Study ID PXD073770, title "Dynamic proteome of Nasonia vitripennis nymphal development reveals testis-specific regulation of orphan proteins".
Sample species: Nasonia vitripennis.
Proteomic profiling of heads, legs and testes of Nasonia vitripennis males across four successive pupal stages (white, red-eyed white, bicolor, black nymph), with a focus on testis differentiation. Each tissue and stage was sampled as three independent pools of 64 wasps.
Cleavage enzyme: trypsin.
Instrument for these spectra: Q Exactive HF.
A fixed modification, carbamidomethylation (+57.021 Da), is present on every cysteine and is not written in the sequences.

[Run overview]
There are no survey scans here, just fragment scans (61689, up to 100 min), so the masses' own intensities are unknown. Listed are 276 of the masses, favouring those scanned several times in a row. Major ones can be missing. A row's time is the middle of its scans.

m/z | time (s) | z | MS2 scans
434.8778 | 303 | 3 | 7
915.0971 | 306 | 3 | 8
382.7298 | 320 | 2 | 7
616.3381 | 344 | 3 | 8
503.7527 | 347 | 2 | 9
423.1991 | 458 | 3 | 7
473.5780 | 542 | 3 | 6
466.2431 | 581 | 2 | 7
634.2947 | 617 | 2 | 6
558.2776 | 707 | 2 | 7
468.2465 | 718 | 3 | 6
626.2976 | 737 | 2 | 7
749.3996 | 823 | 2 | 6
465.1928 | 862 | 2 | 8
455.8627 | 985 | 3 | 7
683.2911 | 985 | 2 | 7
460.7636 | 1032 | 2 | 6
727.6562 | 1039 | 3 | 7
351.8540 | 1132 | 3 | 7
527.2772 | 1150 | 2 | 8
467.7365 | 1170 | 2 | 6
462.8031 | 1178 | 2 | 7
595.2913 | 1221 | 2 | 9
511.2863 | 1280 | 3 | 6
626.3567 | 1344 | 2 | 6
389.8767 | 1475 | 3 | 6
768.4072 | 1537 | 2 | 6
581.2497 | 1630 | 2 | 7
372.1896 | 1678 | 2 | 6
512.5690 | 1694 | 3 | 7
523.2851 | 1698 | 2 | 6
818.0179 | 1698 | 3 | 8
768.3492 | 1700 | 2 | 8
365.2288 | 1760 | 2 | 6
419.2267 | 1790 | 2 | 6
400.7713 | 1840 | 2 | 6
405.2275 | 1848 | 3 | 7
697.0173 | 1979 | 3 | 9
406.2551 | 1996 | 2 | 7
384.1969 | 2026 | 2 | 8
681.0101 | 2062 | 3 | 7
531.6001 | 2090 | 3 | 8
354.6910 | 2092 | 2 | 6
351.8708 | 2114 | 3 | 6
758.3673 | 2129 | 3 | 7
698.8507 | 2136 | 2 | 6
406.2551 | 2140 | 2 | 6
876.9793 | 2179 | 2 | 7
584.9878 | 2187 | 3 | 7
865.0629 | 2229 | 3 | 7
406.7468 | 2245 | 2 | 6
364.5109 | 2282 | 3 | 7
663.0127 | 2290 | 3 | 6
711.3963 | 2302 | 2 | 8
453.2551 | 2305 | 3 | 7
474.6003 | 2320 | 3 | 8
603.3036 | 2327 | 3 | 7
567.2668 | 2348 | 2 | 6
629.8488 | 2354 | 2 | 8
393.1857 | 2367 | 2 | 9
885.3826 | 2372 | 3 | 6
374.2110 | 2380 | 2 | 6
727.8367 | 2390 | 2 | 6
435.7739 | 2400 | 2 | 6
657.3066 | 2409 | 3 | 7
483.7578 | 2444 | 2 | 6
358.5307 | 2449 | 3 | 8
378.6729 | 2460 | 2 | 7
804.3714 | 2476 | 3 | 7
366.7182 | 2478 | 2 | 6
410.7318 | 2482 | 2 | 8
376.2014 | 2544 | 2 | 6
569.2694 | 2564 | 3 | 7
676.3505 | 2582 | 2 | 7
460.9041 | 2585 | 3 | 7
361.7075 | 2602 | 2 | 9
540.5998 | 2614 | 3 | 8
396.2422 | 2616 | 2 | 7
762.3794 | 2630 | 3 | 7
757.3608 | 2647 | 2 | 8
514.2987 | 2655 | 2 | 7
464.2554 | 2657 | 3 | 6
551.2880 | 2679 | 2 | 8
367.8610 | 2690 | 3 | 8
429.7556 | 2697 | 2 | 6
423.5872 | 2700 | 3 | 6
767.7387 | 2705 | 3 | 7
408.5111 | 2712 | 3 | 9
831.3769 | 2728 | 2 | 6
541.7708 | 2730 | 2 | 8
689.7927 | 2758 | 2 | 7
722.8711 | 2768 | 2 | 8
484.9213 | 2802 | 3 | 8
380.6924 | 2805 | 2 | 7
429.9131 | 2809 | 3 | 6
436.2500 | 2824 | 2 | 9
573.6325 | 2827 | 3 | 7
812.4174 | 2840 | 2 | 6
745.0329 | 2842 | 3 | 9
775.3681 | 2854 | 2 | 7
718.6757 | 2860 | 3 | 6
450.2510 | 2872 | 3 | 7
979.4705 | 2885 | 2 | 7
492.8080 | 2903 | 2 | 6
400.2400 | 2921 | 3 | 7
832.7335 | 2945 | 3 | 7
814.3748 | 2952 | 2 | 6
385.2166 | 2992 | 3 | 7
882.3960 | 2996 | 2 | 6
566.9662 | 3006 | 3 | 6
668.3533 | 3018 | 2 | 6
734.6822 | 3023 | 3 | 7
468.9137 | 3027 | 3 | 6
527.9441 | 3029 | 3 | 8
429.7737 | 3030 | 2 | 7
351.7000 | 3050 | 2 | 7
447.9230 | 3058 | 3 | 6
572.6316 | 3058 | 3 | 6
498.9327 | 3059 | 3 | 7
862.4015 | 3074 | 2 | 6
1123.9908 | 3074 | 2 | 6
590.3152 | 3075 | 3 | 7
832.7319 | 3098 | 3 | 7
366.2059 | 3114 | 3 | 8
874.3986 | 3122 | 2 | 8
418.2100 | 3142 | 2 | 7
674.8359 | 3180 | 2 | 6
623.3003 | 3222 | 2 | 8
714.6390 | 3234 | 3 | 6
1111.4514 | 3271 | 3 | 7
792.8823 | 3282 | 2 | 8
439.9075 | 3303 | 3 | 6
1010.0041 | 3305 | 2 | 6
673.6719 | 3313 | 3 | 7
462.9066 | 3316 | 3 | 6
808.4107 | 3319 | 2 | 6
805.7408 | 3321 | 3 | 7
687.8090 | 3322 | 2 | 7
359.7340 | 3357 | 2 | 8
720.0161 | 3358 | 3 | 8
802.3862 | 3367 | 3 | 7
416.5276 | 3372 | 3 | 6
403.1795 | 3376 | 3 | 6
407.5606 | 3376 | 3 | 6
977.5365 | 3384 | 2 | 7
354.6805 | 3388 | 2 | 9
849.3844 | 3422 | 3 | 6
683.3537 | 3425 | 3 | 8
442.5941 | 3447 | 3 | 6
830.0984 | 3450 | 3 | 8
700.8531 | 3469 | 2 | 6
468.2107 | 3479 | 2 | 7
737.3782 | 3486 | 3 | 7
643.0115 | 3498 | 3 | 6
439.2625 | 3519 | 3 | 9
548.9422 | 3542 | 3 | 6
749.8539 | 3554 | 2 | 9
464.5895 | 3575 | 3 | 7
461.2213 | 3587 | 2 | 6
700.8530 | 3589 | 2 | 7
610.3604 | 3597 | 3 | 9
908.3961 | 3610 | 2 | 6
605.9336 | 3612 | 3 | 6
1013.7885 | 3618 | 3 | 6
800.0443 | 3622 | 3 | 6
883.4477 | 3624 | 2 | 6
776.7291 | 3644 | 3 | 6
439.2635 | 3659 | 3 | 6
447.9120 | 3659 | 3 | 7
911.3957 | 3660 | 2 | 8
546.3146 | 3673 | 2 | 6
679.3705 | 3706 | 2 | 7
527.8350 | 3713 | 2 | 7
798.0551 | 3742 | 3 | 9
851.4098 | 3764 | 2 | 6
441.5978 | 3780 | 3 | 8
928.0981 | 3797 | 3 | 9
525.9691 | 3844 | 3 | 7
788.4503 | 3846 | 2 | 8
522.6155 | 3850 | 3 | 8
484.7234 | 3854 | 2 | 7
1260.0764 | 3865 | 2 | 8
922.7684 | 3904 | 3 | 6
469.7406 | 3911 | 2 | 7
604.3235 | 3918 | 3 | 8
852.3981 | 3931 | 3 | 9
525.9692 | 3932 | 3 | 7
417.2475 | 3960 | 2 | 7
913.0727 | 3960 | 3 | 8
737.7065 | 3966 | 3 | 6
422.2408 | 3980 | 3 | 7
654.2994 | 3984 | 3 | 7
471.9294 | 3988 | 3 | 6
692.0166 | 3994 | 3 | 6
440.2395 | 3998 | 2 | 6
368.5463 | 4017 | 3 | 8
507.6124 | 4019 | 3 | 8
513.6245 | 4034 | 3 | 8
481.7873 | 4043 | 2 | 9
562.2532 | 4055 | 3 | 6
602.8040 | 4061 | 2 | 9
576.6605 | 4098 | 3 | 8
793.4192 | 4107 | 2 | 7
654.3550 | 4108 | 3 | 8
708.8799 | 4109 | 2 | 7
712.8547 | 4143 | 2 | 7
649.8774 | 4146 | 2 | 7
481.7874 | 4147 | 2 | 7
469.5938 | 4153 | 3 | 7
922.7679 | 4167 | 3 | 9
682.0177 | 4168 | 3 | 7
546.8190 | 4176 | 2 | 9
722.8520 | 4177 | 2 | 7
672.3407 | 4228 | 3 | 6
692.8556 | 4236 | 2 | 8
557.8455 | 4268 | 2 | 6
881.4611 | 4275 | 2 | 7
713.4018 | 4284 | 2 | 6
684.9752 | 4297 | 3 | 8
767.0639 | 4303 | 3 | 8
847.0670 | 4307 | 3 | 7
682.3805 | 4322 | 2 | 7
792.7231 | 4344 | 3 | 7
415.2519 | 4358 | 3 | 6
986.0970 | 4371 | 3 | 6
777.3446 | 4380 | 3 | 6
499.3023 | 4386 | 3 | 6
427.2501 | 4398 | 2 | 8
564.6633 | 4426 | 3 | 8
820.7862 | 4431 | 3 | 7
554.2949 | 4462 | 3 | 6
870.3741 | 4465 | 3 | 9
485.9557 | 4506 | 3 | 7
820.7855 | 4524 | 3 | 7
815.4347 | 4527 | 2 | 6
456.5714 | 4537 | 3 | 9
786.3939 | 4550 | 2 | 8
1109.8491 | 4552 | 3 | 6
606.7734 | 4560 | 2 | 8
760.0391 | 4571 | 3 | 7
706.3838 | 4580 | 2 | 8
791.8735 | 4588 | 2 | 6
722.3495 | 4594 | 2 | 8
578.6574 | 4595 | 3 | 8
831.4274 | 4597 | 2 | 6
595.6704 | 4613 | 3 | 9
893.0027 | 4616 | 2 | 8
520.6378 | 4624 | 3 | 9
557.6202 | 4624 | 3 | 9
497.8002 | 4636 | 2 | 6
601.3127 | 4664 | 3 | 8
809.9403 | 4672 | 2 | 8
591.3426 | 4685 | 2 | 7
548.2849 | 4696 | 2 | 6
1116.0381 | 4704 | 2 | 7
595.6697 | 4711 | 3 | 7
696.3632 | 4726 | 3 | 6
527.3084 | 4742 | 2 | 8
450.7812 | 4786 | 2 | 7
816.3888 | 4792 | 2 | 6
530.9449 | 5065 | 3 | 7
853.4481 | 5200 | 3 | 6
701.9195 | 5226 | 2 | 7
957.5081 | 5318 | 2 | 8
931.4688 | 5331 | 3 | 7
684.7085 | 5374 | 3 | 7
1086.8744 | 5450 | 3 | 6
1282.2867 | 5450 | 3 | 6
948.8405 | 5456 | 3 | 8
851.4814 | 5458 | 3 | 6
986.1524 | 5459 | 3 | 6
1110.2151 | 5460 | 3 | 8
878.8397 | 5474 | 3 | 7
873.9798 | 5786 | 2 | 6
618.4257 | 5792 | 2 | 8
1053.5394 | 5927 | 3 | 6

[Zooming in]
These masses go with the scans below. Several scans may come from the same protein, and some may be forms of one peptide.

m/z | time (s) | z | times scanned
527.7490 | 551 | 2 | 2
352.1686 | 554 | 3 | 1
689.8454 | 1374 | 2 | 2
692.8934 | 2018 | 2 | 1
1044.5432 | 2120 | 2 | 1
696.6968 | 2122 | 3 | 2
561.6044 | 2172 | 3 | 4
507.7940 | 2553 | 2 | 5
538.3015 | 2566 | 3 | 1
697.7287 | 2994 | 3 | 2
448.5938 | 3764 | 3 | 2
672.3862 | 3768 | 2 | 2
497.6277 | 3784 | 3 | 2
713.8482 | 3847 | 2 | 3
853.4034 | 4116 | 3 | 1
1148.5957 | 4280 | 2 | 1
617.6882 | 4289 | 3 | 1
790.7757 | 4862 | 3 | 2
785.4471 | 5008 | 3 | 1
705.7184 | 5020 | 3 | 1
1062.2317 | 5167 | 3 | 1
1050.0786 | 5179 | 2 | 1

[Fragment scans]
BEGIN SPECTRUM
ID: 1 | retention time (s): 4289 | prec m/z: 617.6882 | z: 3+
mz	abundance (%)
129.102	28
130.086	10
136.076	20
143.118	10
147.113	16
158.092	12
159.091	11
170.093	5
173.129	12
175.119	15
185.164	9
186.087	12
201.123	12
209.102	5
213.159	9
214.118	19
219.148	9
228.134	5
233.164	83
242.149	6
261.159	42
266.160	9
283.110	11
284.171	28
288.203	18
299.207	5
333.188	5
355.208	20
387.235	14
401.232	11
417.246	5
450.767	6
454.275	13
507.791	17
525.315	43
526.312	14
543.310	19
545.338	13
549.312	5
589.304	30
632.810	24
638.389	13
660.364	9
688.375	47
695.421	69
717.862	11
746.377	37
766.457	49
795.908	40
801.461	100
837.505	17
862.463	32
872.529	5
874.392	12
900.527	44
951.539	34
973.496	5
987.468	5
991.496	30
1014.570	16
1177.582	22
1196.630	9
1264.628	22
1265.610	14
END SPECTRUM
Candidate: FGRLDVLVNAAGIAVAHK
Conf.: 0.90
Lower-ranked matches: none
Fragment assignments: 801.461 -> b7 | 695.421 -> y7 | 766.457 -> y8 | 688.375 -> b6 | 900.527 -> b8 | 525.315 -> y5 | 951.539 -> y10 | 589.304 -> b5 | 129.102 -> y1-H2O | 284.171 -> y2 | 355.208 -> y3 | 214.118 -> internal VN | 543.310 -> b10²⁺ | 507.791 -> b9²⁺ | 837.505 -> y9 | 147.113 -> y1 | 1014.570 -> b9 | 454.275 -> y4 | 638.389 -> y6 | 186.087 -> internal NA | 158.092 -> internal NA-CO | 401.232 -> b7²⁺ | 130.086 -> y1-NH3 | 185.164 -> internal VL-CO | 1196.630 -> b12-NH3 | 213.159 -> internal VL | 266.160 -> y2-H2O | 242.149 -> internal AGI | 450.767 -> b8²⁺ | 872.529 -> a8 | 209.102 -> internal AH
Probably co-isolated: LFVGGLSWETTDKELR (3+), giving 175.119 -> y1 | 261.159 -> b2 | 288.203 -> y2 | 417.246 -> b4 | 545.338 -> y4 | 660.364 -> y5 | 862.463 -> y7 | 1177.582 -> y9

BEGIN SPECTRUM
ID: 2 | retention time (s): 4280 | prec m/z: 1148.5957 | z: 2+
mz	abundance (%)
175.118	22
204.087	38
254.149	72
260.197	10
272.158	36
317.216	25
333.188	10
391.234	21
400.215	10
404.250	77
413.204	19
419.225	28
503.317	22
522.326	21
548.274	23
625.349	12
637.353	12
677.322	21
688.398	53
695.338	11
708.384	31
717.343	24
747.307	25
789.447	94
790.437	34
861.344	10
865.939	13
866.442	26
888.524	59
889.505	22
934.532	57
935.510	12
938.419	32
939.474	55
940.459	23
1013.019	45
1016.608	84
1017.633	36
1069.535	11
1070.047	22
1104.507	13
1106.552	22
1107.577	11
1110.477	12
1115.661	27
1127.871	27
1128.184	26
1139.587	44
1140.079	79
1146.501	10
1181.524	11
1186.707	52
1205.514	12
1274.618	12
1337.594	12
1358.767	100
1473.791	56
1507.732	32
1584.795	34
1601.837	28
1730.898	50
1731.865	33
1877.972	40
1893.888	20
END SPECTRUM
Candidate: GTLFFEQDGDAVKVTGQVSGLK
Conf.: 0.99
Lower-ranked matches: none
Fragment assignments: 1358.767 -> y14 | 789.447 -> y8 | 1016.608 -> y10 | 1140.079 -> precursor-NH3²⁺ | 404.250 -> y4 | 254.149 -> b3-H2O | 888.524 -> y9 | 1473.791 -> y15 | 939.474 -> y18²⁺ | 688.398 -> y7 | 1186.707 -> y12 | 1730.898 -> y17 | 1013.019 -> y19²⁺ | 1139.587 -> precursor-H2O²⁺ | 1877.972 -> y18 | 272.158 -> b3 | 1584.795 -> y16-NH3 | 1507.732 -> b14 | 938.419 -> b8 | 1601.837 -> y16 | 419.225 -> b4 | 1115.661 -> y11 | 866.442 -> y17²⁺ iso1 | 317.216 -> y3 | 503.317 -> y5 | 677.322 -> b6-H2O | 391.234 -> a4 | 865.939 -> y17²⁺ | 1110.477 -> b10 | 695.338 -> b6 | 1181.524 -> b11 | 260.197 -> y2

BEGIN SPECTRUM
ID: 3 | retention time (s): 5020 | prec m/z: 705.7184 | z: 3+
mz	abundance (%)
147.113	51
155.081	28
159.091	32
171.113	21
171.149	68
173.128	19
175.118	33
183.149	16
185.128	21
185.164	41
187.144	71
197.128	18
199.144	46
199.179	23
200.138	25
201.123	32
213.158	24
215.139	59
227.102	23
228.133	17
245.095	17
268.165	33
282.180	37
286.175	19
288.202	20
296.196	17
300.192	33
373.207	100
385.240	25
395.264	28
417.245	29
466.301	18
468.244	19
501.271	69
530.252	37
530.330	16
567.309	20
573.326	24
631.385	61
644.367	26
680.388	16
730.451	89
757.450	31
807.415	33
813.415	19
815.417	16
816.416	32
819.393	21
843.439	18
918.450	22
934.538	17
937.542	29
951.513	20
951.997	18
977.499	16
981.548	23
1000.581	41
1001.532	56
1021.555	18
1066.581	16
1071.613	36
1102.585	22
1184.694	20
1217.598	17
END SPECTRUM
Candidate: VVTIAPGLFDTPM[+15.9949]LASLPEK
Conf.: 0.99
Lower-ranked matches: none
Fragment assignments: 373.207 -> y3 | 501.271 -> y9²⁺ | 171.149 -> a2 | 1001.532 -> y9 | 147.113 -> y1 | 199.144 -> b2 | 282.180 -> b3-H2O | 268.165 -> internal PGL | 807.415 -> y15-H2O²⁺ | 300.192 -> b3 | 816.416 -> y15²⁺ | 757.450 -> y7 | 395.264 -> b4-H2O | 644.367 -> y6 | 573.326 -> y5 | 1102.585 -> y10 | 286.175 -> internal TIA | 466.301 -> b5-H2O | 843.439 -> y16-NH3²⁺ | 1217.598 -> y11

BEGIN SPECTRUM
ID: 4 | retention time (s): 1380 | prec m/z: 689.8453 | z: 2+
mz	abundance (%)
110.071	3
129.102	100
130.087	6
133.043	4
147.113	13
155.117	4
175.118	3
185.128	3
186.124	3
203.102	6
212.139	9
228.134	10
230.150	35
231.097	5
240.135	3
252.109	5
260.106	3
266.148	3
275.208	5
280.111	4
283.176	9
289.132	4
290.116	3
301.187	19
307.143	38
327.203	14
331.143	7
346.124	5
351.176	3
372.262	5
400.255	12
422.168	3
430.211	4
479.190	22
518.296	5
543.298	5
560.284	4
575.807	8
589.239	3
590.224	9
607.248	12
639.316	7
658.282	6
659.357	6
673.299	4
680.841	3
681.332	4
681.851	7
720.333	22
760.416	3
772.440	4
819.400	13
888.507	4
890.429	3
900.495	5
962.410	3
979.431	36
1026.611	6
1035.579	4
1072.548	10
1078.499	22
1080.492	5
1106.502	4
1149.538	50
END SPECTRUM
Candidate: TKAVCVLQGDCK
Conf.: 0.99
Lower-ranked matches: none
Fragment assignments: 129.102 -> y1-H2O | 1149.538 -> y10 | 307.143 -> y2 | 979.431 -> y8 | 230.150 -> b2 | 1078.499 -> y9 | 720.333 -> y6 | 479.190 -> y4 | 301.187 -> b3 | 819.400 -> y7 | 147.113 -> y1 | 400.255 -> b4 | 607.248 -> y5 | 1072.548 -> b10 | 212.139 -> b2-H2O | 590.224 -> y5-NH3 | 283.176 -> b3-H2O | 331.143 -> internal AVC | 639.316 -> y11²⁺ | 130.087 -> y1-NH3 | 659.357 -> b6 | 900.495 -> b8 | 372.262 -> a4 | 133.043 -> imm C(cam) | 430.211 -> internal AVCV | 560.284 -> b5 | 772.440 -> b7 | 289.132 -> y2-H2O | 681.332 -> precursor-NH3²⁺ | 589.239 -> y5-H2O | 260.106 -> internal VC | 290.116 -> y2-NH3 | 422.168 -> y3 | 962.410 -> y8-NH3 | 680.841 -> precursor-H2O²⁺

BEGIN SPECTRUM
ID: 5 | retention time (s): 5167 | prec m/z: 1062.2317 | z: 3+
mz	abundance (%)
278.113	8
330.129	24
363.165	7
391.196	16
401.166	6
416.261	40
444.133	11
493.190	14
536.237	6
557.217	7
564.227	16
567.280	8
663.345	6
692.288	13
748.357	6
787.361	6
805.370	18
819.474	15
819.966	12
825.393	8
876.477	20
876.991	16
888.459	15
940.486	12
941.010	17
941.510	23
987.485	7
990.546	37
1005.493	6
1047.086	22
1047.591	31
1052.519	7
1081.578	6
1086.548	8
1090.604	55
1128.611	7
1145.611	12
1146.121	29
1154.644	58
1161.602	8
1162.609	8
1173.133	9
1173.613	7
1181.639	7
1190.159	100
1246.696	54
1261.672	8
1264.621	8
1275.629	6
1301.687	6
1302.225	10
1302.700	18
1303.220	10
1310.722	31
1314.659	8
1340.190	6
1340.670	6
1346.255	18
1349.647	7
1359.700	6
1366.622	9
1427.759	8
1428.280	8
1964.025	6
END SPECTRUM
Candidate: AEEYAQLAQSIVENPLLNGETIRLDGALR isolated at M+1
Conf.: 0.90
Lower-ranked matches: none
Fragment assignments: 1190.159 -> y22²⁺ | 1154.644 -> y21²⁺ | 1090.604 -> y20²⁺ | 1246.696 -> y23²⁺ | 416.261 -> y4 | 990.546 -> y18²⁺ | 1310.722 -> y24²⁺ | 1047.591 -> y19²⁺ iso1 | 1146.121 -> y21-NH3²⁺ | 330.129 -> b3 | 941.510 -> y17²⁺ iso1 | 1047.086 -> y19²⁺ | 876.477 -> y16²⁺ | 1346.255 -> y25²⁺ | 805.370 -> b7 | 941.010 -> y17²⁺ | 564.227 -> b5 | 819.474 -> y15²⁺ | 493.190 -> b4 | 692.288 -> b6 | 1145.611 -> y21-H2O²⁺ | 1302.225 -> y24-NH3²⁺ | 1427.759 -> y26²⁺ | 363.165 -> internal YAQ | 1181.639 -> y22-NH3²⁺ | 536.237 -> a5 | 787.361 -> b7-H2O

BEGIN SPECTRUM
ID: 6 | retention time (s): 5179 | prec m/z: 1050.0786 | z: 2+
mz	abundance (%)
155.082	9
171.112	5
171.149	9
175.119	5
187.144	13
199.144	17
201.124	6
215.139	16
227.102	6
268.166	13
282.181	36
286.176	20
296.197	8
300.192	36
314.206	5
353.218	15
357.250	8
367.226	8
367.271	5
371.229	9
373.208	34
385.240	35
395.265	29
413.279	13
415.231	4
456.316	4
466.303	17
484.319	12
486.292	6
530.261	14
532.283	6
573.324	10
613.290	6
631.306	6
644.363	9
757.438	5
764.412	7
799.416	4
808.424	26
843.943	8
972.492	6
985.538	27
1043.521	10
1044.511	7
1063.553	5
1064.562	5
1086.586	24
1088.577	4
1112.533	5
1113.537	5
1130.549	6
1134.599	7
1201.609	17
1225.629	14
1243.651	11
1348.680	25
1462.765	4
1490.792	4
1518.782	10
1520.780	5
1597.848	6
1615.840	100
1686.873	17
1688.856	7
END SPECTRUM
Compared with scan 3, the neutral mass is about 15.99 Da lighter. Recurring here: that scan's b2, b3, y3, y5, y6 and y7. Moved by the same mass, divided by the ion's charge: that scan's y9 to 985.538, y10 to 1086.586, y11 to 1201.609, y15²⁺ to 808.424.
Candidate: VVTIAPGLFDTPMLASLPEK
Conf.: 0.99
Lower-ranked matches: none
Fragment assignments: 1615.840 -> y15 | 300.192 -> b3 | 282.181 -> b3-H2O | 373.208 -> y3 | 395.265 -> b4-H2O | 985.538 -> y9 | 808.424 -> y15²⁺ | 1348.680 -> y12 | 1086.586 -> y10 | 286.176 -> internal TIA | 199.144 -> b2 | 1201.609 -> y11 | 1686.873 -> y16 | 466.303 -> b5-H2O | 215.139 -> internal TI | 530.261 -> internal PGLFD | 413.279 -> b4 | 268.166 -> internal PGL | 187.144 -> internal TI-CO | 573.324 -> y5 | 1518.782 -> y14 | 171.149 -> a2 | 155.082 -> internal PG | 644.363 -> y6 | 296.197 -> internal VTI-H2O | 843.943 -> y16²⁺ | 486.292 -> y4 | 201.124 -> internal VT | 631.306 -> internal PGLFDT | 227.102 -> internal PE | 757.438 -> y7 | 171.112 -> internal GL | 314.206 -> internal VTI | 415.231 -> internal PGLF | 799.416 -> y15-H2O²⁺

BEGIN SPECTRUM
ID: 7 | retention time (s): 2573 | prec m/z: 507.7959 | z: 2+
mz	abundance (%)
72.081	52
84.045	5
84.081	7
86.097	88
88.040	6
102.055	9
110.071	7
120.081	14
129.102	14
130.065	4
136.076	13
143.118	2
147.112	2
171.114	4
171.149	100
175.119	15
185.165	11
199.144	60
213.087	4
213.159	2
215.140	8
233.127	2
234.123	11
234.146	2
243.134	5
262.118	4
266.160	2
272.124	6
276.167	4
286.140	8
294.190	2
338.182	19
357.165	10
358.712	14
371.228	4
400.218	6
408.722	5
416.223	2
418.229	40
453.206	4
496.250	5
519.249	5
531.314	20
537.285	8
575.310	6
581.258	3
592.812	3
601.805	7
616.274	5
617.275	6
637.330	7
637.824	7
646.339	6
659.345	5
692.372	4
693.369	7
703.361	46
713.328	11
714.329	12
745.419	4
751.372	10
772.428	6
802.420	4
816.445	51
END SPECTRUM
Candidate: VVIGDLPSSK
Conf.: 0.99
Lower-ranked matches: none
Fragment assignments: 171.149 -> a2 | 86.097 -> imm L/I | 199.144 -> b2 | 72.081 -> imm V | 816.445 -> y8 | 703.361 -> y7 | 418.229 -> y4 | 531.314 -> y5 | 129.102 -> y1-H2O | 185.165 -> internal VI-CO | 286.140 -> internal IGD | 84.081 -> imm K-NH3 | 88.040 -> imm D | 272.124 -> internal PSS | 646.339 -> y6 | 400.218 -> y4-H2O | 408.722 -> y8²⁺ | 171.114 -> internal IG | 266.160 -> y5²⁺ | 213.159 -> internal VI | 147.112 -> y1 | 234.146 -> y2 | 143.118 -> internal IG-CO

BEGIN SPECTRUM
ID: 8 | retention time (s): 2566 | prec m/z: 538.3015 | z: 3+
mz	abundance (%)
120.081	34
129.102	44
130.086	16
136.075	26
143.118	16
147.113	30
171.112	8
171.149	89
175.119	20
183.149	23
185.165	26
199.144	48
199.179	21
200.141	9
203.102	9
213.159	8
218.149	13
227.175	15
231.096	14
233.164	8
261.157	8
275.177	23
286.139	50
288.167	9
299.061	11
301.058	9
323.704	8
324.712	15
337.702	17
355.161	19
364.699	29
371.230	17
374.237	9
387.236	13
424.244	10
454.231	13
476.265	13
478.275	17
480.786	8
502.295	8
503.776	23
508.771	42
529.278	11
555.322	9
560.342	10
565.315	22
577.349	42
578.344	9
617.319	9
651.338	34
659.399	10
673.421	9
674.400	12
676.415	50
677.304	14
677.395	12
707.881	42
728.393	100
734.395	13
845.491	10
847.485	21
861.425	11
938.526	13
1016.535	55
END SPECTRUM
Compared with scan 7, this peptide measures about 598.31 Da heavier. Recurring here: that scan's b2 and y1. Moved by the same mass, divided by the ion's charge: scan 7's y4 to 1016.535 (y10 here), y5²⁺ to 565.315 (y11²⁺ here), y8²⁺ to 707.881 (y14²⁺ here).
Candidate: VVIGDLPSSKGNDLAK
Conf.: 0.90
Lower-ranked matches: none
Fragment assignments: 728.393 -> y7-NH3 | 171.149 -> a2 | 1016.535 -> y10 | 286.139 -> internal IGD | 199.144 -> b2 | 129.102 -> y1-H2O | 508.771 -> y10²⁺ | 707.881 -> y14²⁺ | 651.338 -> y13²⁺ | 147.113 -> y1 | 364.699 -> y7-NH3²⁺ | 565.315 -> y11²⁺ | 143.118 -> internal IG-CO | 130.086 -> y1-NH3 | 218.149 -> y2 | 617.319 -> y6 | 200.141 -> y2-H2O | 171.112 -> internal IG
Probably co-isolated: IVHQVVPIPEQVQK (3+), giving 213.159 -> b2 | 374.237 -> y3 | 478.275 -> b4 | 502.295 -> y4 | 577.349 -> b5 | 676.415 -> b6 | 938.526 -> y8

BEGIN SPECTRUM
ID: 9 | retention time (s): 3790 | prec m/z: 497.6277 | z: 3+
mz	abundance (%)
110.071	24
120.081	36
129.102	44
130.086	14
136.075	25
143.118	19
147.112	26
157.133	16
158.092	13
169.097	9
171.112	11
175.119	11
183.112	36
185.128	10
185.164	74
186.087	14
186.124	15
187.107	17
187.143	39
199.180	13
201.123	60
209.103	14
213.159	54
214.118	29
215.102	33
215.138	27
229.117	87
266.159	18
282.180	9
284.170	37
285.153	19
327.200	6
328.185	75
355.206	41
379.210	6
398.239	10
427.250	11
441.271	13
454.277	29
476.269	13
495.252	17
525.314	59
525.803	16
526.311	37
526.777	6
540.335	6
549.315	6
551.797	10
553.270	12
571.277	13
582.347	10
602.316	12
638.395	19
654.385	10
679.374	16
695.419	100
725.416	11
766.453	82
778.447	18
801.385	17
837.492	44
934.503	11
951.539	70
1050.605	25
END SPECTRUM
Relative to scan 1, the neutral mass is about 360.18 Da lighter. The peaks in common include that scan's y3, y4, y5, y6, y7, y8, y9 and y10. Shifted by that mass: scan 1's b5 to 229.117 (b2 here), b6 to 328.185 (b3 here), b7 to 441.271 (b4 here), b8 to 540.335 (b5 here), b9 to 654.385 (b6 here).
Candidate: LDVLVNAAGIAVAHK
Conf.: 0.99
Lower-ranked matches: none
Fragment assignments: 695.419 -> y7 | 229.117 -> b2 | 766.453 -> y8 | 328.185 -> b3 | 185.164 -> internal VL-CO | 951.539 -> y10 | 201.123 -> a2 | 525.314 -> y5 | 213.159 -> internal VL | 837.492 -> y9 | 129.102 -> y1-H2O | 355.206 -> y3 | 284.170 -> y2 | 215.102 -> internal DV | 214.118 -> internal VN | 454.277 -> y4 | 147.112 -> y1 | 1050.605 -> y11 | 110.071 -> imm H | 285.153 -> internal VNA | 638.395 -> y6 | 143.118 -> internal GI-CO | 778.447 -> b8-H2O | 266.159 -> y2-H2O | 187.107 -> internal DV-CO | 525.803 -> y11²⁺ | 157.133 -> internal IA-CO | 186.124 -> internal VN-CO | 130.086 -> y1-NH3 | 209.103 -> internal AH | 186.087 -> internal NA | 158.092 -> internal NA-CO | 476.269 -> y10²⁺ | 441.271 -> b4 | 171.112 -> internal GI | 427.250 -> internal DVLV | 725.416 -> b7 | 934.503 -> y10-NH3 | 654.385 -> b6 | 185.128 -> internal IA | 582.347 -> y12²⁺ | 398.239 -> internal LVNA | 327.200 -> internal LVN | 540.335 -> b5 | 379.210 -> internal AVAH

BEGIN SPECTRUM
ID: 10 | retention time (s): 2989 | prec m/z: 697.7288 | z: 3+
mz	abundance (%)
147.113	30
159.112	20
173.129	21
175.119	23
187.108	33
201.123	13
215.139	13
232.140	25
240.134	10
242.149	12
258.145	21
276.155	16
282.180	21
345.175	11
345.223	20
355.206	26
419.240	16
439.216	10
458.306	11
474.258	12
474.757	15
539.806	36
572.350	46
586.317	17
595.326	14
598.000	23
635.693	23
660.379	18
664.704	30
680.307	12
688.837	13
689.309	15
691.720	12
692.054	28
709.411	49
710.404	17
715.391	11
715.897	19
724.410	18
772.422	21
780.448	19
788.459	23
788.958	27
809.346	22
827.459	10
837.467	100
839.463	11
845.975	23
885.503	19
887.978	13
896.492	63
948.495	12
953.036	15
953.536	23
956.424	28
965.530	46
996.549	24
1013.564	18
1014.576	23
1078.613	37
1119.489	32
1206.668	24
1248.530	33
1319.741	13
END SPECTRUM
Candidate: VSITDKQIQLQGAHNIIGR
Conf.: 0.99
Lower-ranked matches: none
Fragment assignments: 837.467 -> y8 | 896.492 -> y16²⁺ | 709.411 -> y6 | 572.350 -> y5 | 965.530 -> y9 | 1078.613 -> y10 | 539.806 -> y10²⁺ | 187.108 -> b2 | 664.704 -> y18³⁺ | 692.054 -> precursor-NH3³⁺ | 788.958 -> y14²⁺ iso1 | 355.206 -> y6²⁺ | 232.140 -> y2 | 1206.668 -> y11 | 996.549 -> y18²⁺ | 598.000 -> y16³⁺ | 635.693 -> y17³⁺ | 788.459 -> y14²⁺ | 845.975 -> y15²⁺ | 953.536 -> y17²⁺ iso1 | 175.119 -> y1 | 282.180 -> b3-H2O | 772.422 -> b7 | 173.129 -> internal SI-CO | 345.223 -> y3 | 159.112 -> a2 | 885.503 -> b8 | 715.897 -> y13-NH3²⁺ | 780.448 -> y7 | 1013.564 -> b9 | 660.379 -> y12²⁺ | 724.410 -> y13²⁺ | 419.240 -> y8²⁺ | 474.757 -> y9-NH3²⁺ | 953.036 -> y17²⁺ | 595.326 -> y11-NH3²⁺ | 215.139 -> internal IT | 887.978 -> y16-NH3²⁺ | 201.123 -> internal SI | 1319.741 -> y12 | 242.149 -> internal QI | 948.495 -> y9-NH3 | 691.720 -> precursor-H2O³⁺ | 458.306 -> y4 | 345.175 -> internal TDK

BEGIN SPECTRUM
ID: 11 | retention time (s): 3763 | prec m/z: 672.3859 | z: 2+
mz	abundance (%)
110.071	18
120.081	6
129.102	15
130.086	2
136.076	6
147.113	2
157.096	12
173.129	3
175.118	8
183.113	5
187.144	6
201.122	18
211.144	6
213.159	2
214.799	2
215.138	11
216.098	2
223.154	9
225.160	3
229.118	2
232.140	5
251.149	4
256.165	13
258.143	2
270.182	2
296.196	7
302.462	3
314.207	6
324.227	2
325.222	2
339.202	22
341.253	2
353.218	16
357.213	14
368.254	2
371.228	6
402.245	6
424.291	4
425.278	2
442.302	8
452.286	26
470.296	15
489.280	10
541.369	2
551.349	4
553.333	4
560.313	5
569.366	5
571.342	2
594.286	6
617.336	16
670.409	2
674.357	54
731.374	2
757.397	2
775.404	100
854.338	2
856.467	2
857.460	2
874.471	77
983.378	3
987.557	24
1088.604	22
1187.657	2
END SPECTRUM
Candidate: GVVTLVTGGASGLGR
Conf.: 0.99
Lower-ranked matches: none
Fragment assignments: 775.404 -> y9 | 874.471 -> y10 | 674.357 -> y8 | 452.286 -> b5-H2O | 987.557 -> y11 | 339.202 -> b4-H2O | 1088.604 -> y12 | 201.122 -> internal VT | 617.336 -> y7 | 470.296 -> b5 | 129.102 -> a2 | 357.213 -> b4 | 256.165 -> b3 | 157.096 -> b2 | 215.138 -> internal TL | 489.280 -> y5 | 175.118 -> y1 | 442.302 -> a5 | 296.196 -> internal VTL-H2O | 371.228 -> internal LVTG | 187.144 -> internal TL-CO | 314.207 -> internal VTL | 402.245 -> y4 | 560.313 -> y6 | 232.140 -> y2 | 183.113 -> internal VT-H2O | 569.366 -> b6 | 551.349 -> b6-H2O | 173.129 -> internal VT-CO | 541.369 -> a6 | 757.397 -> y9-H2O | 216.098 -> internal TGG | 856.467 -> y10-H2O | 670.409 -> b7 | 213.159 -> internal LV | 258.143 -> internal VTG

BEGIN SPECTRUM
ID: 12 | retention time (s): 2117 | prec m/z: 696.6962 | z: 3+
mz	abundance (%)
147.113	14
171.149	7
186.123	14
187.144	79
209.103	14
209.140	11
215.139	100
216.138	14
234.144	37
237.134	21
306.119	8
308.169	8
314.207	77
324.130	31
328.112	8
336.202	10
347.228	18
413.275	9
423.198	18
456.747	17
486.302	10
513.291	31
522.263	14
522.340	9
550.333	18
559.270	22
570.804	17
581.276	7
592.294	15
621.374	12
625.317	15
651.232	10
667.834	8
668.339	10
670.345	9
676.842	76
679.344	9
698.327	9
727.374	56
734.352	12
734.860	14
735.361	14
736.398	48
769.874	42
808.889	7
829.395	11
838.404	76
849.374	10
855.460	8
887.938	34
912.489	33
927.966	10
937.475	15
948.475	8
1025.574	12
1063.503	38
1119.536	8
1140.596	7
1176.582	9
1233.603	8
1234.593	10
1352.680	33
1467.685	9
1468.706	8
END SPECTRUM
Candidate: TLVVHADPDDLGKGGHELSK
Conf.: 0.99
Lower-ranked matches: none
Fragment assignments: 215.139 -> b2 | 187.144 -> a2 | 314.207 -> b3 | 676.842 -> y13²⁺ | 838.404 -> y16²⁺ | 727.374 -> y7 | 736.398 -> b7 | 769.874 -> y15²⁺ | 1063.503 -> b10 | 234.144 -> y2 | 887.938 -> y17²⁺ | 912.489 -> y9 | 1352.680 -> y13 | 324.130 -> internal HAD | 513.291 -> y10²⁺ | 237.134 -> internal VH | 347.228 -> y3 | 550.333 -> b5 | 423.198 -> internal VHAD | 456.747 -> y9²⁺ | 570.804 -> y11²⁺ | 937.475 -> y18²⁺ | 592.294 -> y17³⁺ | 625.317 -> y18³⁺ | 186.123 -> internal GK | 735.361 -> y14²⁺ iso2 | 209.103 -> internal HA | 147.113 -> y1 | 734.860 -> y14²⁺ iso1 | 734.352 -> y14²⁺ | 1025.574 -> y10 | 621.374 -> b6 | 829.395 -> y16-H2O²⁺ | 209.140 -> internal VH-CO | 336.202 -> internal VVH | 668.339 -> y13-H2O²⁺ iso1 | 927.966 -> b18²⁺ | 413.275 -> b4 | 670.345 -> y6 | 1176.582 -> b11 | 522.340 -> a5 | 948.475 -> b9 | 328.112 -> internal DPD | 855.460 -> y8 | 1233.603 -> b12 | 308.169 -> internal VHA | 667.834 -> y13-H2O²⁺ | 1140.596 -> y11

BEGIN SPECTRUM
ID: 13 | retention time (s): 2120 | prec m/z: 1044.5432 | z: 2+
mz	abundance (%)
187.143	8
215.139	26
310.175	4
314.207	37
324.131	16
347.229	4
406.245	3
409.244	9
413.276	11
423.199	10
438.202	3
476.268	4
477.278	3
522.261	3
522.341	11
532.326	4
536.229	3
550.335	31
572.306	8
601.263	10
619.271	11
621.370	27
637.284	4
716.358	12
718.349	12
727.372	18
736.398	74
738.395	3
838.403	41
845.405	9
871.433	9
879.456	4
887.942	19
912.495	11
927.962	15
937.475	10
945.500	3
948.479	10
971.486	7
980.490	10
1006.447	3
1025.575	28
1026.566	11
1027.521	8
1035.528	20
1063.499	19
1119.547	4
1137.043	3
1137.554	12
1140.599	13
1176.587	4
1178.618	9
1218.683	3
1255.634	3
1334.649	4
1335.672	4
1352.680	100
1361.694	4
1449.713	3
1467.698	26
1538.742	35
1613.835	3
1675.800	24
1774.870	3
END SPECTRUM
The same neutral mass as scan 12, at another charge and at about the same time. Shared peaks include that scan's y7, y9, y10, y11, y13, y16²⁺, y17²⁺ and y18²⁺.
Candidate: TLVVHADPDDLGKGGHELSK
Conf.: 0.99
Lower-ranked matches: none
Fragment assignments: 1352.680 -> y13 | 736.398 -> b7 | 838.403 -> y16²⁺ | 314.207 -> b3 | 1538.742 -> y15 | 550.335 -> b5 | 1025.575 -> y10 | 621.370 -> b6 | 1467.698 -> y14 | 215.139 -> b2 | 1675.800 -> y16 | 1035.528 -> precursor-H2O²⁺ | 1063.499 -> b10 | 887.942 -> y17²⁺ | 727.372 -> y7 | 324.131 -> internal HAD | 927.962 -> b18²⁺ | 1140.599 -> y11 | 413.276 -> b4 | 912.495 -> y9 | 522.341 -> a5 | 948.479 -> b9 | 937.475 -> y18²⁺ | 423.199 -> internal VHAD | 871.433 -> b17²⁺ | 187.143 -> a2 | 971.486 -> b19²⁺ | 1176.587 -> b11 | 476.268 -> y4 | 1361.694 -> b13 | 532.326 -> b5-H2O | 347.229 -> y3 | 1774.870 -> y17 | 1255.634 -> y12

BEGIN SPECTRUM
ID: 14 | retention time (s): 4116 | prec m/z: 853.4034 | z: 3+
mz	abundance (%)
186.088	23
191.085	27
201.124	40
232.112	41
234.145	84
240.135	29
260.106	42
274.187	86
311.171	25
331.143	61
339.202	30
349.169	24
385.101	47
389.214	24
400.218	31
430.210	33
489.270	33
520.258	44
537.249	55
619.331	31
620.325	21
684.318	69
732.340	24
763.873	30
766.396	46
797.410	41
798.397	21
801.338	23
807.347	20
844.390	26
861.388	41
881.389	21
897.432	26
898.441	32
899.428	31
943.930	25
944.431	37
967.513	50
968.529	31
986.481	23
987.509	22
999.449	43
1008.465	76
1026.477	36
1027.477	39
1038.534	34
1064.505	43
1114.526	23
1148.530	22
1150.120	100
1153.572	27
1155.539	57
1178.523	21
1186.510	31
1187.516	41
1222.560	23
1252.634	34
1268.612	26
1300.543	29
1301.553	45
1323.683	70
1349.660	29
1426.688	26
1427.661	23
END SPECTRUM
Candidate: AVCVLQGDCKGTLFFEQDGDAVK isolated at M+1
Conf.: 0.60
Lower-ranked matches: AVCVLQ[+0.9840]GDCKGTLFFEQDGDAVK (prob. 0.30)
The extra dalton could be deamidation or an isotope peak.
Fragment assignments, assuming the first: 1008.465 -> y9 | 331.143 -> b3 | 1155.539 -> y10 | 1064.505 -> y19²⁺ | 999.449 -> y18-NH3²⁺ | 861.388 -> y8 | 944.431 -> y17²⁺ iso1 | 1026.477 -> b18-NH3²⁺ | 430.210 -> b4 | 489.270 -> y5 | 1426.688 -> y13 | 1268.612 -> y11 | 943.930 -> y17²⁺ | 732.340 -> y7

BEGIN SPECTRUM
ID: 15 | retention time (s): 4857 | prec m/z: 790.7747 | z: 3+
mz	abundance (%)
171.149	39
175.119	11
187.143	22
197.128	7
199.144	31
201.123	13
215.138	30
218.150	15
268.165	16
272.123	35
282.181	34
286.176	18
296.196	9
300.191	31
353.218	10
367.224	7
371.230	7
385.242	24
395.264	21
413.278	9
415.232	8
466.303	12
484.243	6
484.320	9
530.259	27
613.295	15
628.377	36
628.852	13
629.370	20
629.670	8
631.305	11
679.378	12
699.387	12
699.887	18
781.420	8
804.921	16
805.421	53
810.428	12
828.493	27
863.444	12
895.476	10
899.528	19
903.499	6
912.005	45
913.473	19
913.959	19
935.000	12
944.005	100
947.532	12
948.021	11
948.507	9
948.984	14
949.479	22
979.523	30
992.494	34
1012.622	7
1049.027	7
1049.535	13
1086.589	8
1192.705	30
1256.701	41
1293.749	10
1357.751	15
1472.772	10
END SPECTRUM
Compared with scan 3, the neutral mass is about 255.17 Da heavier. Recurring here: that scan's b2 and b3. Moved by the same mass: that scan's y3 to 628.377 (y5 here), y5 to 828.493 (y7 here), y6 to 899.528 (y8 here), y7 to 1012.622 (y9 here), y9 to 1256.701 (y11 here).
Candidate: VVTIAPGLFDTPM[+15.9949]LASLPEKVR
Conf.: 0.99
Lower-ranked matches: none
Fragment assignments: 944.005 -> y17²⁺ | 912.005 -> y17-CH4SO²⁺ | 1256.701 -> y11 | 171.149 -> a2 | 628.377 -> y5 | 282.181 -> b3-H2O | 300.191 -> b3 | 199.144 -> b2 | 979.523 -> y18²⁺ | 215.138 -> internal TI | 1192.705 -> y11-CH4SO | 530.259 -> internal PGLFD | 828.493 -> y7 | 385.242 -> internal VTIA | 187.143 -> internal TI-CO | 395.264 -> b4-H2O | 899.528 -> y8 | 286.176 -> internal TIA | 268.165 -> internal PGL | 1357.751 -> y12 | 201.123 -> internal VT | 628.852 -> y11²⁺ | 810.428 -> y14²⁺ | 935.000 -> y17-H2O²⁺ | 466.303 -> b5-H2O | 679.378 -> y12²⁺ | 175.119 -> y1 | 631.305 -> internal PGLFDT | 1293.749 -> y12-CH4SO | 1472.772 -> y13 | 895.476 -> y16²⁺ | 413.278 -> b4 | 415.232 -> internal PGLF | 1086.589 -> y20²⁺ | 1012.622 -> y9 | 197.128 -> internal TI-H2O | 371.230 -> y6²⁺

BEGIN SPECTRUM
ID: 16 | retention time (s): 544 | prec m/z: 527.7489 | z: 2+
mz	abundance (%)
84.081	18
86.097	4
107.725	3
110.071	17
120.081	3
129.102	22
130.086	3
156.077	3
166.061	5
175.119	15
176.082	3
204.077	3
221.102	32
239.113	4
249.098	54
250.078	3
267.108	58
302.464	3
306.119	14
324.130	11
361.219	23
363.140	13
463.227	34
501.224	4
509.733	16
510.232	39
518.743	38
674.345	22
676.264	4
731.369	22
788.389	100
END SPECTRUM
Candidate: EHGGPTDSVR
Conf.: 0.99
Lower-ranked matches: none
Fragment assignments: 788.389 -> y8 | 267.108 -> b2 | 249.098 -> b2-H2O | 518.743 -> precursor-H2O²⁺ | 463.227 -> y9²⁺ | 361.219 -> y3 | 674.345 -> y6 | 731.369 -> y7 | 110.071 -> imm H | 175.119 -> y1 | 306.119 -> b3-H2O | 363.140 -> b4-H2O | 324.130 -> b3 | 676.264 -> b7-H2O | 239.113 -> a2

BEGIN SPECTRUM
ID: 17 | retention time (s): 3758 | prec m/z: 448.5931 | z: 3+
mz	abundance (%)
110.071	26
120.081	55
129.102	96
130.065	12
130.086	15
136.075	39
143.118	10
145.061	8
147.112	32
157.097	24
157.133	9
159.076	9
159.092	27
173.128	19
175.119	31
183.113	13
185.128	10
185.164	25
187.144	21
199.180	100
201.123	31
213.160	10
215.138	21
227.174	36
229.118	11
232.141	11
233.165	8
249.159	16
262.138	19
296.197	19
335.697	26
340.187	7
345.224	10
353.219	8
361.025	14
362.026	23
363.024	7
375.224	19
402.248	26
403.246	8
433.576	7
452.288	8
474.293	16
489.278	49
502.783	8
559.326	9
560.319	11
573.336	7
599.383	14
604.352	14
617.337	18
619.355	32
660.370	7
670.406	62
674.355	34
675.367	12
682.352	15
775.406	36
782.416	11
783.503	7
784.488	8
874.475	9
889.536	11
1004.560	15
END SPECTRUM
Same neutral mass as scan 11, at another charge and at about the same time. Recurring here: that scan's y2, y4, y5, y6, y7, y8, y9 and y10.
Candidate: GVVTLVTGGASGLGR
Conf.: 0.99
Lower-ranked matches: none
Fragment assignments: 129.102 -> a2 | 670.406 -> b7 | 489.278 -> y5 | 775.406 -> y9 | 674.355 -> y8 | 175.119 -> y1 | 402.248 -> y4 | 157.097 -> b2 | 617.337 -> y7 | 232.141 -> y2 | 560.319 -> y6 | 345.224 -> y3 | 874.475 -> y10 | 452.288 -> b5-H2O

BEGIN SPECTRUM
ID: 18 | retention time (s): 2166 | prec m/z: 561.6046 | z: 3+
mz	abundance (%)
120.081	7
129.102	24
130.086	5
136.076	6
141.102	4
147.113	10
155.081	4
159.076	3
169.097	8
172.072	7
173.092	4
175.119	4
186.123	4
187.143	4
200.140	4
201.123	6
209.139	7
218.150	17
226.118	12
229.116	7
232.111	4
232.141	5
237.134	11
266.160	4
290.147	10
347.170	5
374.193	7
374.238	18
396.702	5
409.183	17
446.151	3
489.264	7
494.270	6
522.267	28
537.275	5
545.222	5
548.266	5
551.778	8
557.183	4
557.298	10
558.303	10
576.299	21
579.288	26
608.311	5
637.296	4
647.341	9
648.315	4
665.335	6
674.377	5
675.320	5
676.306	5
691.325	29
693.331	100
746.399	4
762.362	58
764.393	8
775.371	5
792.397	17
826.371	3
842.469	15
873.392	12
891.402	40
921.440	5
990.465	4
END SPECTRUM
Candidate: HVGDLGNVEADSDGVAK
Conf.: 0.99
Lower-ranked matches: none
Fragment assignments: 693.331 -> b7 | 762.362 -> y8 | 891.402 -> y9 | 691.325 -> y7 | 522.267 -> b5 | 579.288 -> b6 | 129.102 -> y1-H2O | 576.299 -> y6 | 374.238 -> y4 | 792.397 -> b8 | 409.183 -> b4 | 218.150 -> y2 | 873.392 -> y9-H2O | 237.134 -> b2 | 290.147 -> b6²⁺ | 147.113 -> y1 | 209.139 -> a2 | 172.072 -> internal GN | 229.116 -> internal DL | 489.264 -> y5 | 665.335 -> a7 | 201.123 -> y2-NH3 | 494.270 -> a5 | 775.371 -> b8-NH3 | 130.086 -> y1-NH3 | 347.170 -> b7²⁺ | 676.306 -> b7-NH3 | 921.440 -> b9 | 675.320 -> b7-H2O | 396.702 -> b8²⁺ | 200.140 -> y2-H2O | 990.465 -> y10 | 266.160 -> a3

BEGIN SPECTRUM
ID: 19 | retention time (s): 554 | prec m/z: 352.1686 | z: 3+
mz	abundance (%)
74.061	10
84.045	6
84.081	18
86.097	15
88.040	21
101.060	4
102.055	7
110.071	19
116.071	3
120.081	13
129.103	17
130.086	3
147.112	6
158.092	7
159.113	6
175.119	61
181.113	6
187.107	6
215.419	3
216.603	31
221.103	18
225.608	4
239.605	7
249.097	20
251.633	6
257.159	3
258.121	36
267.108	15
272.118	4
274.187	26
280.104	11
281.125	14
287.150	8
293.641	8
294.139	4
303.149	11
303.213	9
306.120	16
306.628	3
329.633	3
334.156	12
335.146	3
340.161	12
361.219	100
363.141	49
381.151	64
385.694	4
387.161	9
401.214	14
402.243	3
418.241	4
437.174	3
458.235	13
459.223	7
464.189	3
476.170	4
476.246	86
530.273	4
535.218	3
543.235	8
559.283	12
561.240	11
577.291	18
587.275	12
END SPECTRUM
The same neutral mass as scan 16, at another charge and at about the same time. Recurring here: that scan's b2, y1 and y3.
Candidate: EHGGPTDSVR
Conf.: 0.99
Lower-ranked matches: none
Fragment assignments: 361.219 -> y3 | 476.246 -> y4 | 381.151 -> b4 | 175.119 -> y1 | 363.141 -> b4-H2O | 274.187 -> y2 | 88.040 -> imm D | 249.097 -> b2-H2O | 110.071 -> imm H | 577.291 -> y5 | 306.120 -> b3-H2O | 267.108 -> b2 | 281.125 -> b6-H2O²⁺ | 458.235 -> y4-H2O | 559.283 -> y5-H2O | 561.240 -> b6-H2O | 74.061 -> imm T | 102.055 -> a1 | 239.605 -> b5²⁺ | 459.223 -> y4-NH3 | 158.092 -> y1-NH3 | 187.107 -> internal SV | 159.113 -> internal SV-CO | 84.045 -> imm E-H2O | 181.113 -> y3²⁺ | 385.694 -> y8-H2O²⁺ | 257.159 -> y2-NH3

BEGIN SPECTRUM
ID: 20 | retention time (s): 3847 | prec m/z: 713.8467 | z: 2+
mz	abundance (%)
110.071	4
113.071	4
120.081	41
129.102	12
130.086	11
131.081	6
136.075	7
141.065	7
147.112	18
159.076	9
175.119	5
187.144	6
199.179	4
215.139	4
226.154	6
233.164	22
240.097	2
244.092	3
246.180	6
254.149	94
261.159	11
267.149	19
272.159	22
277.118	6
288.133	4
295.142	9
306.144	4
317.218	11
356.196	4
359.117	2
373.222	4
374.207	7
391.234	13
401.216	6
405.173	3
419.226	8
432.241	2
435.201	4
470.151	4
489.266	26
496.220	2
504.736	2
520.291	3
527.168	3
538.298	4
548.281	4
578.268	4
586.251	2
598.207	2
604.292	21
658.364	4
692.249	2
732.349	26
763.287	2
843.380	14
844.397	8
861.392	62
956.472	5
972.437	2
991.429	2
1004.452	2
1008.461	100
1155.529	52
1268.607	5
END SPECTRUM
Against scan 2, the neutral mass is about 869.50 Da lighter. The peaks in common include that scan's b3 and b4. Shifted by that mass: scan 2's y10 to 147.112 (y1 here), y12 to 317.218 (y3 here), y14 to 489.266 (y5 here), y15 to 604.292 (y6 here), y16 to 732.349 (y7 here).
Candidate: GTLFFEQDGDAVK
Conf.: 0.99
Lower-ranked matches: none
Fragment assignments: 1008.461 -> y9 | 254.149 -> b3-H2O | 861.392 -> y8 | 1155.529 -> y10 | 120.081 -> imm F | 732.349 -> y7 | 489.266 -> y5 | 233.164 -> internal LF-CO | 272.159 -> b3 | 604.292 -> y6 | 267.149 -> internal FF-CO | 147.112 -> y1 | 843.380 -> y8-H2O | 391.234 -> a4 | 129.102 -> y1-H2O | 261.159 -> internal LF | 317.218 -> y3 | 130.086 -> y1-NH3 | 159.076 -> b2 | 295.142 -> internal FF | 419.226 -> b4 | 141.065 -> b2-H2O | 277.118 -> internal FE | 246.180 -> y2 | 131.081 -> a2 | 187.144 -> internal TL-CO | 401.216 -> b4-H2O | 1268.607 -> y11 | 548.281 -> b5-H2O | 215.139 -> internal TL | 578.268 -> y10²⁺ | 244.092 -> internal QD | 405.173 -> internal FEQ | 991.429 -> y9-NH3 | 496.220 -> y9-NH3²⁺ | 359.117 -> internal DGDA | 432.241 -> y4 | 504.736 -> y9²⁺

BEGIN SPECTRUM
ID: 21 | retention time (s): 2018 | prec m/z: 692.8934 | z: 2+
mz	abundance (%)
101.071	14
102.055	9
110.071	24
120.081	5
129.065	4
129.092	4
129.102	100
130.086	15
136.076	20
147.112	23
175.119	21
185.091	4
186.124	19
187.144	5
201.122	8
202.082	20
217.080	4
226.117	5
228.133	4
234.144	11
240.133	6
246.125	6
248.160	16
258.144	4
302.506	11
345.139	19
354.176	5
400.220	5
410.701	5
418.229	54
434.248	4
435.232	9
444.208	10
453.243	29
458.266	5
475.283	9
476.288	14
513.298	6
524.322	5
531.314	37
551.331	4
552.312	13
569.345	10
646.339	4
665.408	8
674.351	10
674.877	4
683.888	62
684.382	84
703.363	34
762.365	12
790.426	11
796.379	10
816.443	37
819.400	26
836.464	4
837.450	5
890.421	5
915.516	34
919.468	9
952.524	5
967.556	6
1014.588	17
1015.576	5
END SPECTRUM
Compared with scan 7, the neutral mass is about 370.20 Da heavier. The peaks in common include scan 7's y1, y2, y4, y5, y6, y7 and y8. Moved by the same mass: that scan's b2 to 569.345 (b6 here).
Candidate: QGGKVVIGDLPSSK
Conf.: 0.99
Lower-ranked matches: none
Fragment assignments: 129.102 -> y1-H2O | 684.382 -> precursor-NH3²⁺ | 683.888 -> precursor-H2O²⁺ | 418.229 -> y4 | 531.314 -> y5 | 816.443 -> y8 | 915.516 -> y9 | 703.363 -> y7 | 453.243 -> b5-NH3 | 147.112 -> y1 | 186.124 -> internal GK | 1014.588 -> y10 | 130.086 -> y1-NH3 | 101.071 -> a1 | 552.312 -> b6-NH3 | 234.144 -> y2 | 569.345 -> b6 | 475.283 -> b10-H2O²⁺ | 665.408 -> b7-NH3 | 513.298 -> y5-H2O | 967.556 -> b10 | 458.266 -> y9²⁺ | 837.450 -> b9-NH3 | 354.176 -> b4-NH3 | 400.220 -> y4-H2O | 551.331 -> b6-H2O | 646.339 -> y6 | 185.091 -> internal PS | 836.464 -> b9-H2O

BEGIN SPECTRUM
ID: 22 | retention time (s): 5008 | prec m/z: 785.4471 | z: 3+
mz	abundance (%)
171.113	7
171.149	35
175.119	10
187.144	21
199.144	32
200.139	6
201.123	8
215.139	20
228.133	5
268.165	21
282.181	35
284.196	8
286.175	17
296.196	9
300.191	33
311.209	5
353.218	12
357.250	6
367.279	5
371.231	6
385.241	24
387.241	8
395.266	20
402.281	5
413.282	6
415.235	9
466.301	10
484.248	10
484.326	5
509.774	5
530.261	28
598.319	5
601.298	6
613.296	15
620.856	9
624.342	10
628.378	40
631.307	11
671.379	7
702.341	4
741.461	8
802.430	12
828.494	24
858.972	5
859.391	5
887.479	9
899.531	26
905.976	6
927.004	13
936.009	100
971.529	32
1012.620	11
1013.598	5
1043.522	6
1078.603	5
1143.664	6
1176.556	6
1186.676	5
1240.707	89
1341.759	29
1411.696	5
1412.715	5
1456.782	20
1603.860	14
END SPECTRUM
Relative to scan 15, the neutral mass is about 15.98 Da lighter. Recurring here: scan 15's b2, b3, y1, y5, y6²⁺, y7, y8 and y9. Moved by the same mass, divided by the ion's charge: scan 15's y11 to 1240.707, y11²⁺ to 620.856, y12 to 1341.759, y12²⁺ to 671.379, y13 to 1456.782.
Candidate: VVTIAPGLFDTPMLASLPEKVR
Conf.: 0.99
Lower-ranked matches: none
Fragment assignments: 936.009 -> y17²⁺ | 1240.707 -> y11 | 628.378 -> y5 | 282.181 -> b3-H2O | 171.149 -> a2 | 300.191 -> b3 | 971.529 -> y18²⁺ | 199.144 -> b2 | 1341.759 -> y12 | 530.261 -> internal PGLFD | 899.531 -> y8 | 828.494 -> y7 | 187.144 -> internal TI-CO | 268.165 -> internal PGL | 215.139 -> internal TI | 395.266 -> b4-H2O | 1456.782 -> y13 | 286.175 -> internal TIA | 1603.860 -> y14 | 927.004 -> y17-H2O²⁺ | 802.430 -> y14²⁺ | 631.307 -> internal PGLFDT | 1012.620 -> y9 | 466.301 -> b5-H2O | 175.119 -> y1 | 415.235 -> internal PGLF | 620.856 -> y11²⁺ | 887.479 -> y16²⁺ | 201.123 -> internal VT | 741.461 -> y6 | 671.379 -> y12²⁺ | 171.113 -> internal GL | 1143.664 -> y10 | 371.231 -> y6²⁺ | 1078.603 -> y20²⁺ | 402.281 -> y3 | 858.972 -> y15²⁺

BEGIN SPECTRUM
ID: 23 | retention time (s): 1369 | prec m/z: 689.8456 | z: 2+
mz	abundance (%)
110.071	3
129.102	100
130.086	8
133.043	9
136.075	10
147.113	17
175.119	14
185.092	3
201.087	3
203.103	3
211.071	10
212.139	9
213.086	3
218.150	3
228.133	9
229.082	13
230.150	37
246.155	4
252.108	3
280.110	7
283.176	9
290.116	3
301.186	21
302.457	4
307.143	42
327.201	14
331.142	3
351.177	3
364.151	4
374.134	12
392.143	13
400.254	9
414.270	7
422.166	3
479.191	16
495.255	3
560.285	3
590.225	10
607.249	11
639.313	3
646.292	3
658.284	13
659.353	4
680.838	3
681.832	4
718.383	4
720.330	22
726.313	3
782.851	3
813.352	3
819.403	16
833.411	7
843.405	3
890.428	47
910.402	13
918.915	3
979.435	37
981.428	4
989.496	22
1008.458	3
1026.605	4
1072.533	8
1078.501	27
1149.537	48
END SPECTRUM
The same precursor as scan 4 and at about the same time. Recurring here: that scan's y4, y5, y6, y7, y8, y9, y10 and y11²⁺.
Candidate: TKAVCVLQGDCK
Conf.: 0.99
Lower-ranked matches: none
Fragment assignments: 129.102 -> y1-H2O | 1149.537 -> y10 | 307.143 -> y2 | 230.150 -> b2 | 979.435 -> y8 | 1078.501 -> y9 | 720.330 -> y6 | 301.186 -> b3 | 147.113 -> y1 | 819.403 -> y7 | 479.191 -> y4 | 607.249 -> y5 | 590.225 -> y5-NH3 | 400.254 -> b4 | 212.139 -> b2-H2O | 283.176 -> b3-H2O | 133.043 -> imm C(cam) | 1072.533 -> b10 | 130.086 -> y1-NH3 | 659.353 -> b6 | 560.285 -> b5 | 422.166 -> y3 | 639.313 -> y11²⁺ | 290.116 -> y2-NH3 | 331.142 -> internal AVC | 680.838 -> precursor-H2O²⁺

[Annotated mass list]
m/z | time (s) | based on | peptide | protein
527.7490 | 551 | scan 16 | EHGGPTDSVR | Superoxide dismutase [Cu-Zn] (A0A7M7GD77)
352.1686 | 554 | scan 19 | EHGGPTDSVR | Superoxide dismutase [Cu-Zn] (A0A7M7GD77)
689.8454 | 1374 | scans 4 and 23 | TKAVCVLQGDCK | Superoxide dismutase [Cu-Zn] (A0A7M7GD77)
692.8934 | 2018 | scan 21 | QGGKVVIGDLPSSK | 3-hydroxyacyl-CoA dehydrogenase type-2 (A0A7M7G9I7)
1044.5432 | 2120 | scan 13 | TLVVHADPDDLGKGGHELSK | Superoxide dismutase [Cu-Zn] (A0A7M7GD77)
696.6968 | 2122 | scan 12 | TLVVHADPDDLGKGGHELSK | Superoxide dismutase [Cu-Zn] (A0A7M7GD77)
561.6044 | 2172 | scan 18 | HVGDLGNVEADSDGVAK | Superoxide dismutase [Cu-Zn] (A0A7M7GD77)
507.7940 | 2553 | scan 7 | VVIGDLPSSK | 3-hydroxyacyl-CoA dehydrogenase type-2 (A0A7M7G9I7)
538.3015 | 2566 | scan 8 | VVIGDLPSSKGNDLAK | 3-hydroxyacyl-CoA dehydrogenase type-2 (A0A7M7G9I7)
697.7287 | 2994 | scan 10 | VSITDKQIQLQGAHNIIGR | Superoxide dismutase [Cu-Zn] (A0A7M7GD77)
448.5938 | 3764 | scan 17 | GVVTLVTGGASGLGR | 3-hydroxyacyl-CoA dehydrogenase type-2 (A0A7M7G9I7)
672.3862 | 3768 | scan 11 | GVVTLVTGGASGLGR | 3-hydroxyacyl-CoA dehydrogenase type-2 (A0A7M7G9I7)
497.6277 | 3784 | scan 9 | LDVLVNAAGIAVAHK | 3-hydroxyacyl-CoA dehydrogenase type-2 (A0A7M7G9I7)
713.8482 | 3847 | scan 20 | GTLFFEQDGDAVK | Superoxide dismutase [Cu-Zn] (A0A7M7GD77)
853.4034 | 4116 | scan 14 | AVCVLQGDCKGTLFFEQDGDAVK isolated at M+1 (uncertain) | Superoxide dismutase [Cu-Zn] (A0A7M7GD77)
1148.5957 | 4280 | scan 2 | GTLFFEQDGDAVKVTGQVSGLK | Superoxide dismutase [Cu-Zn] (A0A7M7GD77)
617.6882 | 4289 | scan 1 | FGRLDVLVNAAGIAVAHK | 3-hydroxyacyl-CoA dehydrogenase type-2 (A0A7M7G9I7)
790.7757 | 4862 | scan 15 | VVTIAPGLFDTPM[+15.9949]LASLPEKVR | 3-hydroxyacyl-CoA dehydrogenase type-2 (A0A7M7G9I7)
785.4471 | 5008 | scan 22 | VVTIAPGLFDTPMLASLPEKVR | 3-hydroxyacyl-CoA dehydrogenase type-2 (A0A7M7G9I7)
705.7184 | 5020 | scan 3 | VVTIAPGLFDTPM[+15.9949]LASLPEK | 3-hydroxyacyl-CoA dehydrogenase type-2 (A0A7M7G9I7)
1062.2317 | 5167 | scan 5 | AEEYAQLAQSIVENPLLNGETIRLDGALR isolated at M+1 | 3-hydroxyacyl-CoA dehydrogenase type-2 (A0A7M7G9I7)
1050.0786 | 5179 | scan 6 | VVTIAPGLFDTPMLASLPEK | 3-hydroxyacyl-CoA dehydrogenase type-2 (A0A7M7G9I7)

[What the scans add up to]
- Scans 1, 3, 5, 6, 7, 8, 9, 11, 15, 17, 21 and 22: 9 peptides of 3-hydroxyacyl-CoA dehydrogenase type-2 (100114736, A0A7M7G9I7). These scans cover residues 4-18, 27-46, 76-93, 187-208 and 224-252 of its 255 residues.
- Scans 2, 4, 10, 12, 13, 14, 16, 18, 19, 20 and 23: 8 peptides of Superoxide dismutase [Cu-Zn] (100116946, A0A7M7GD77). These scans cover residues 2-35 and 66-131 of its 150 residues.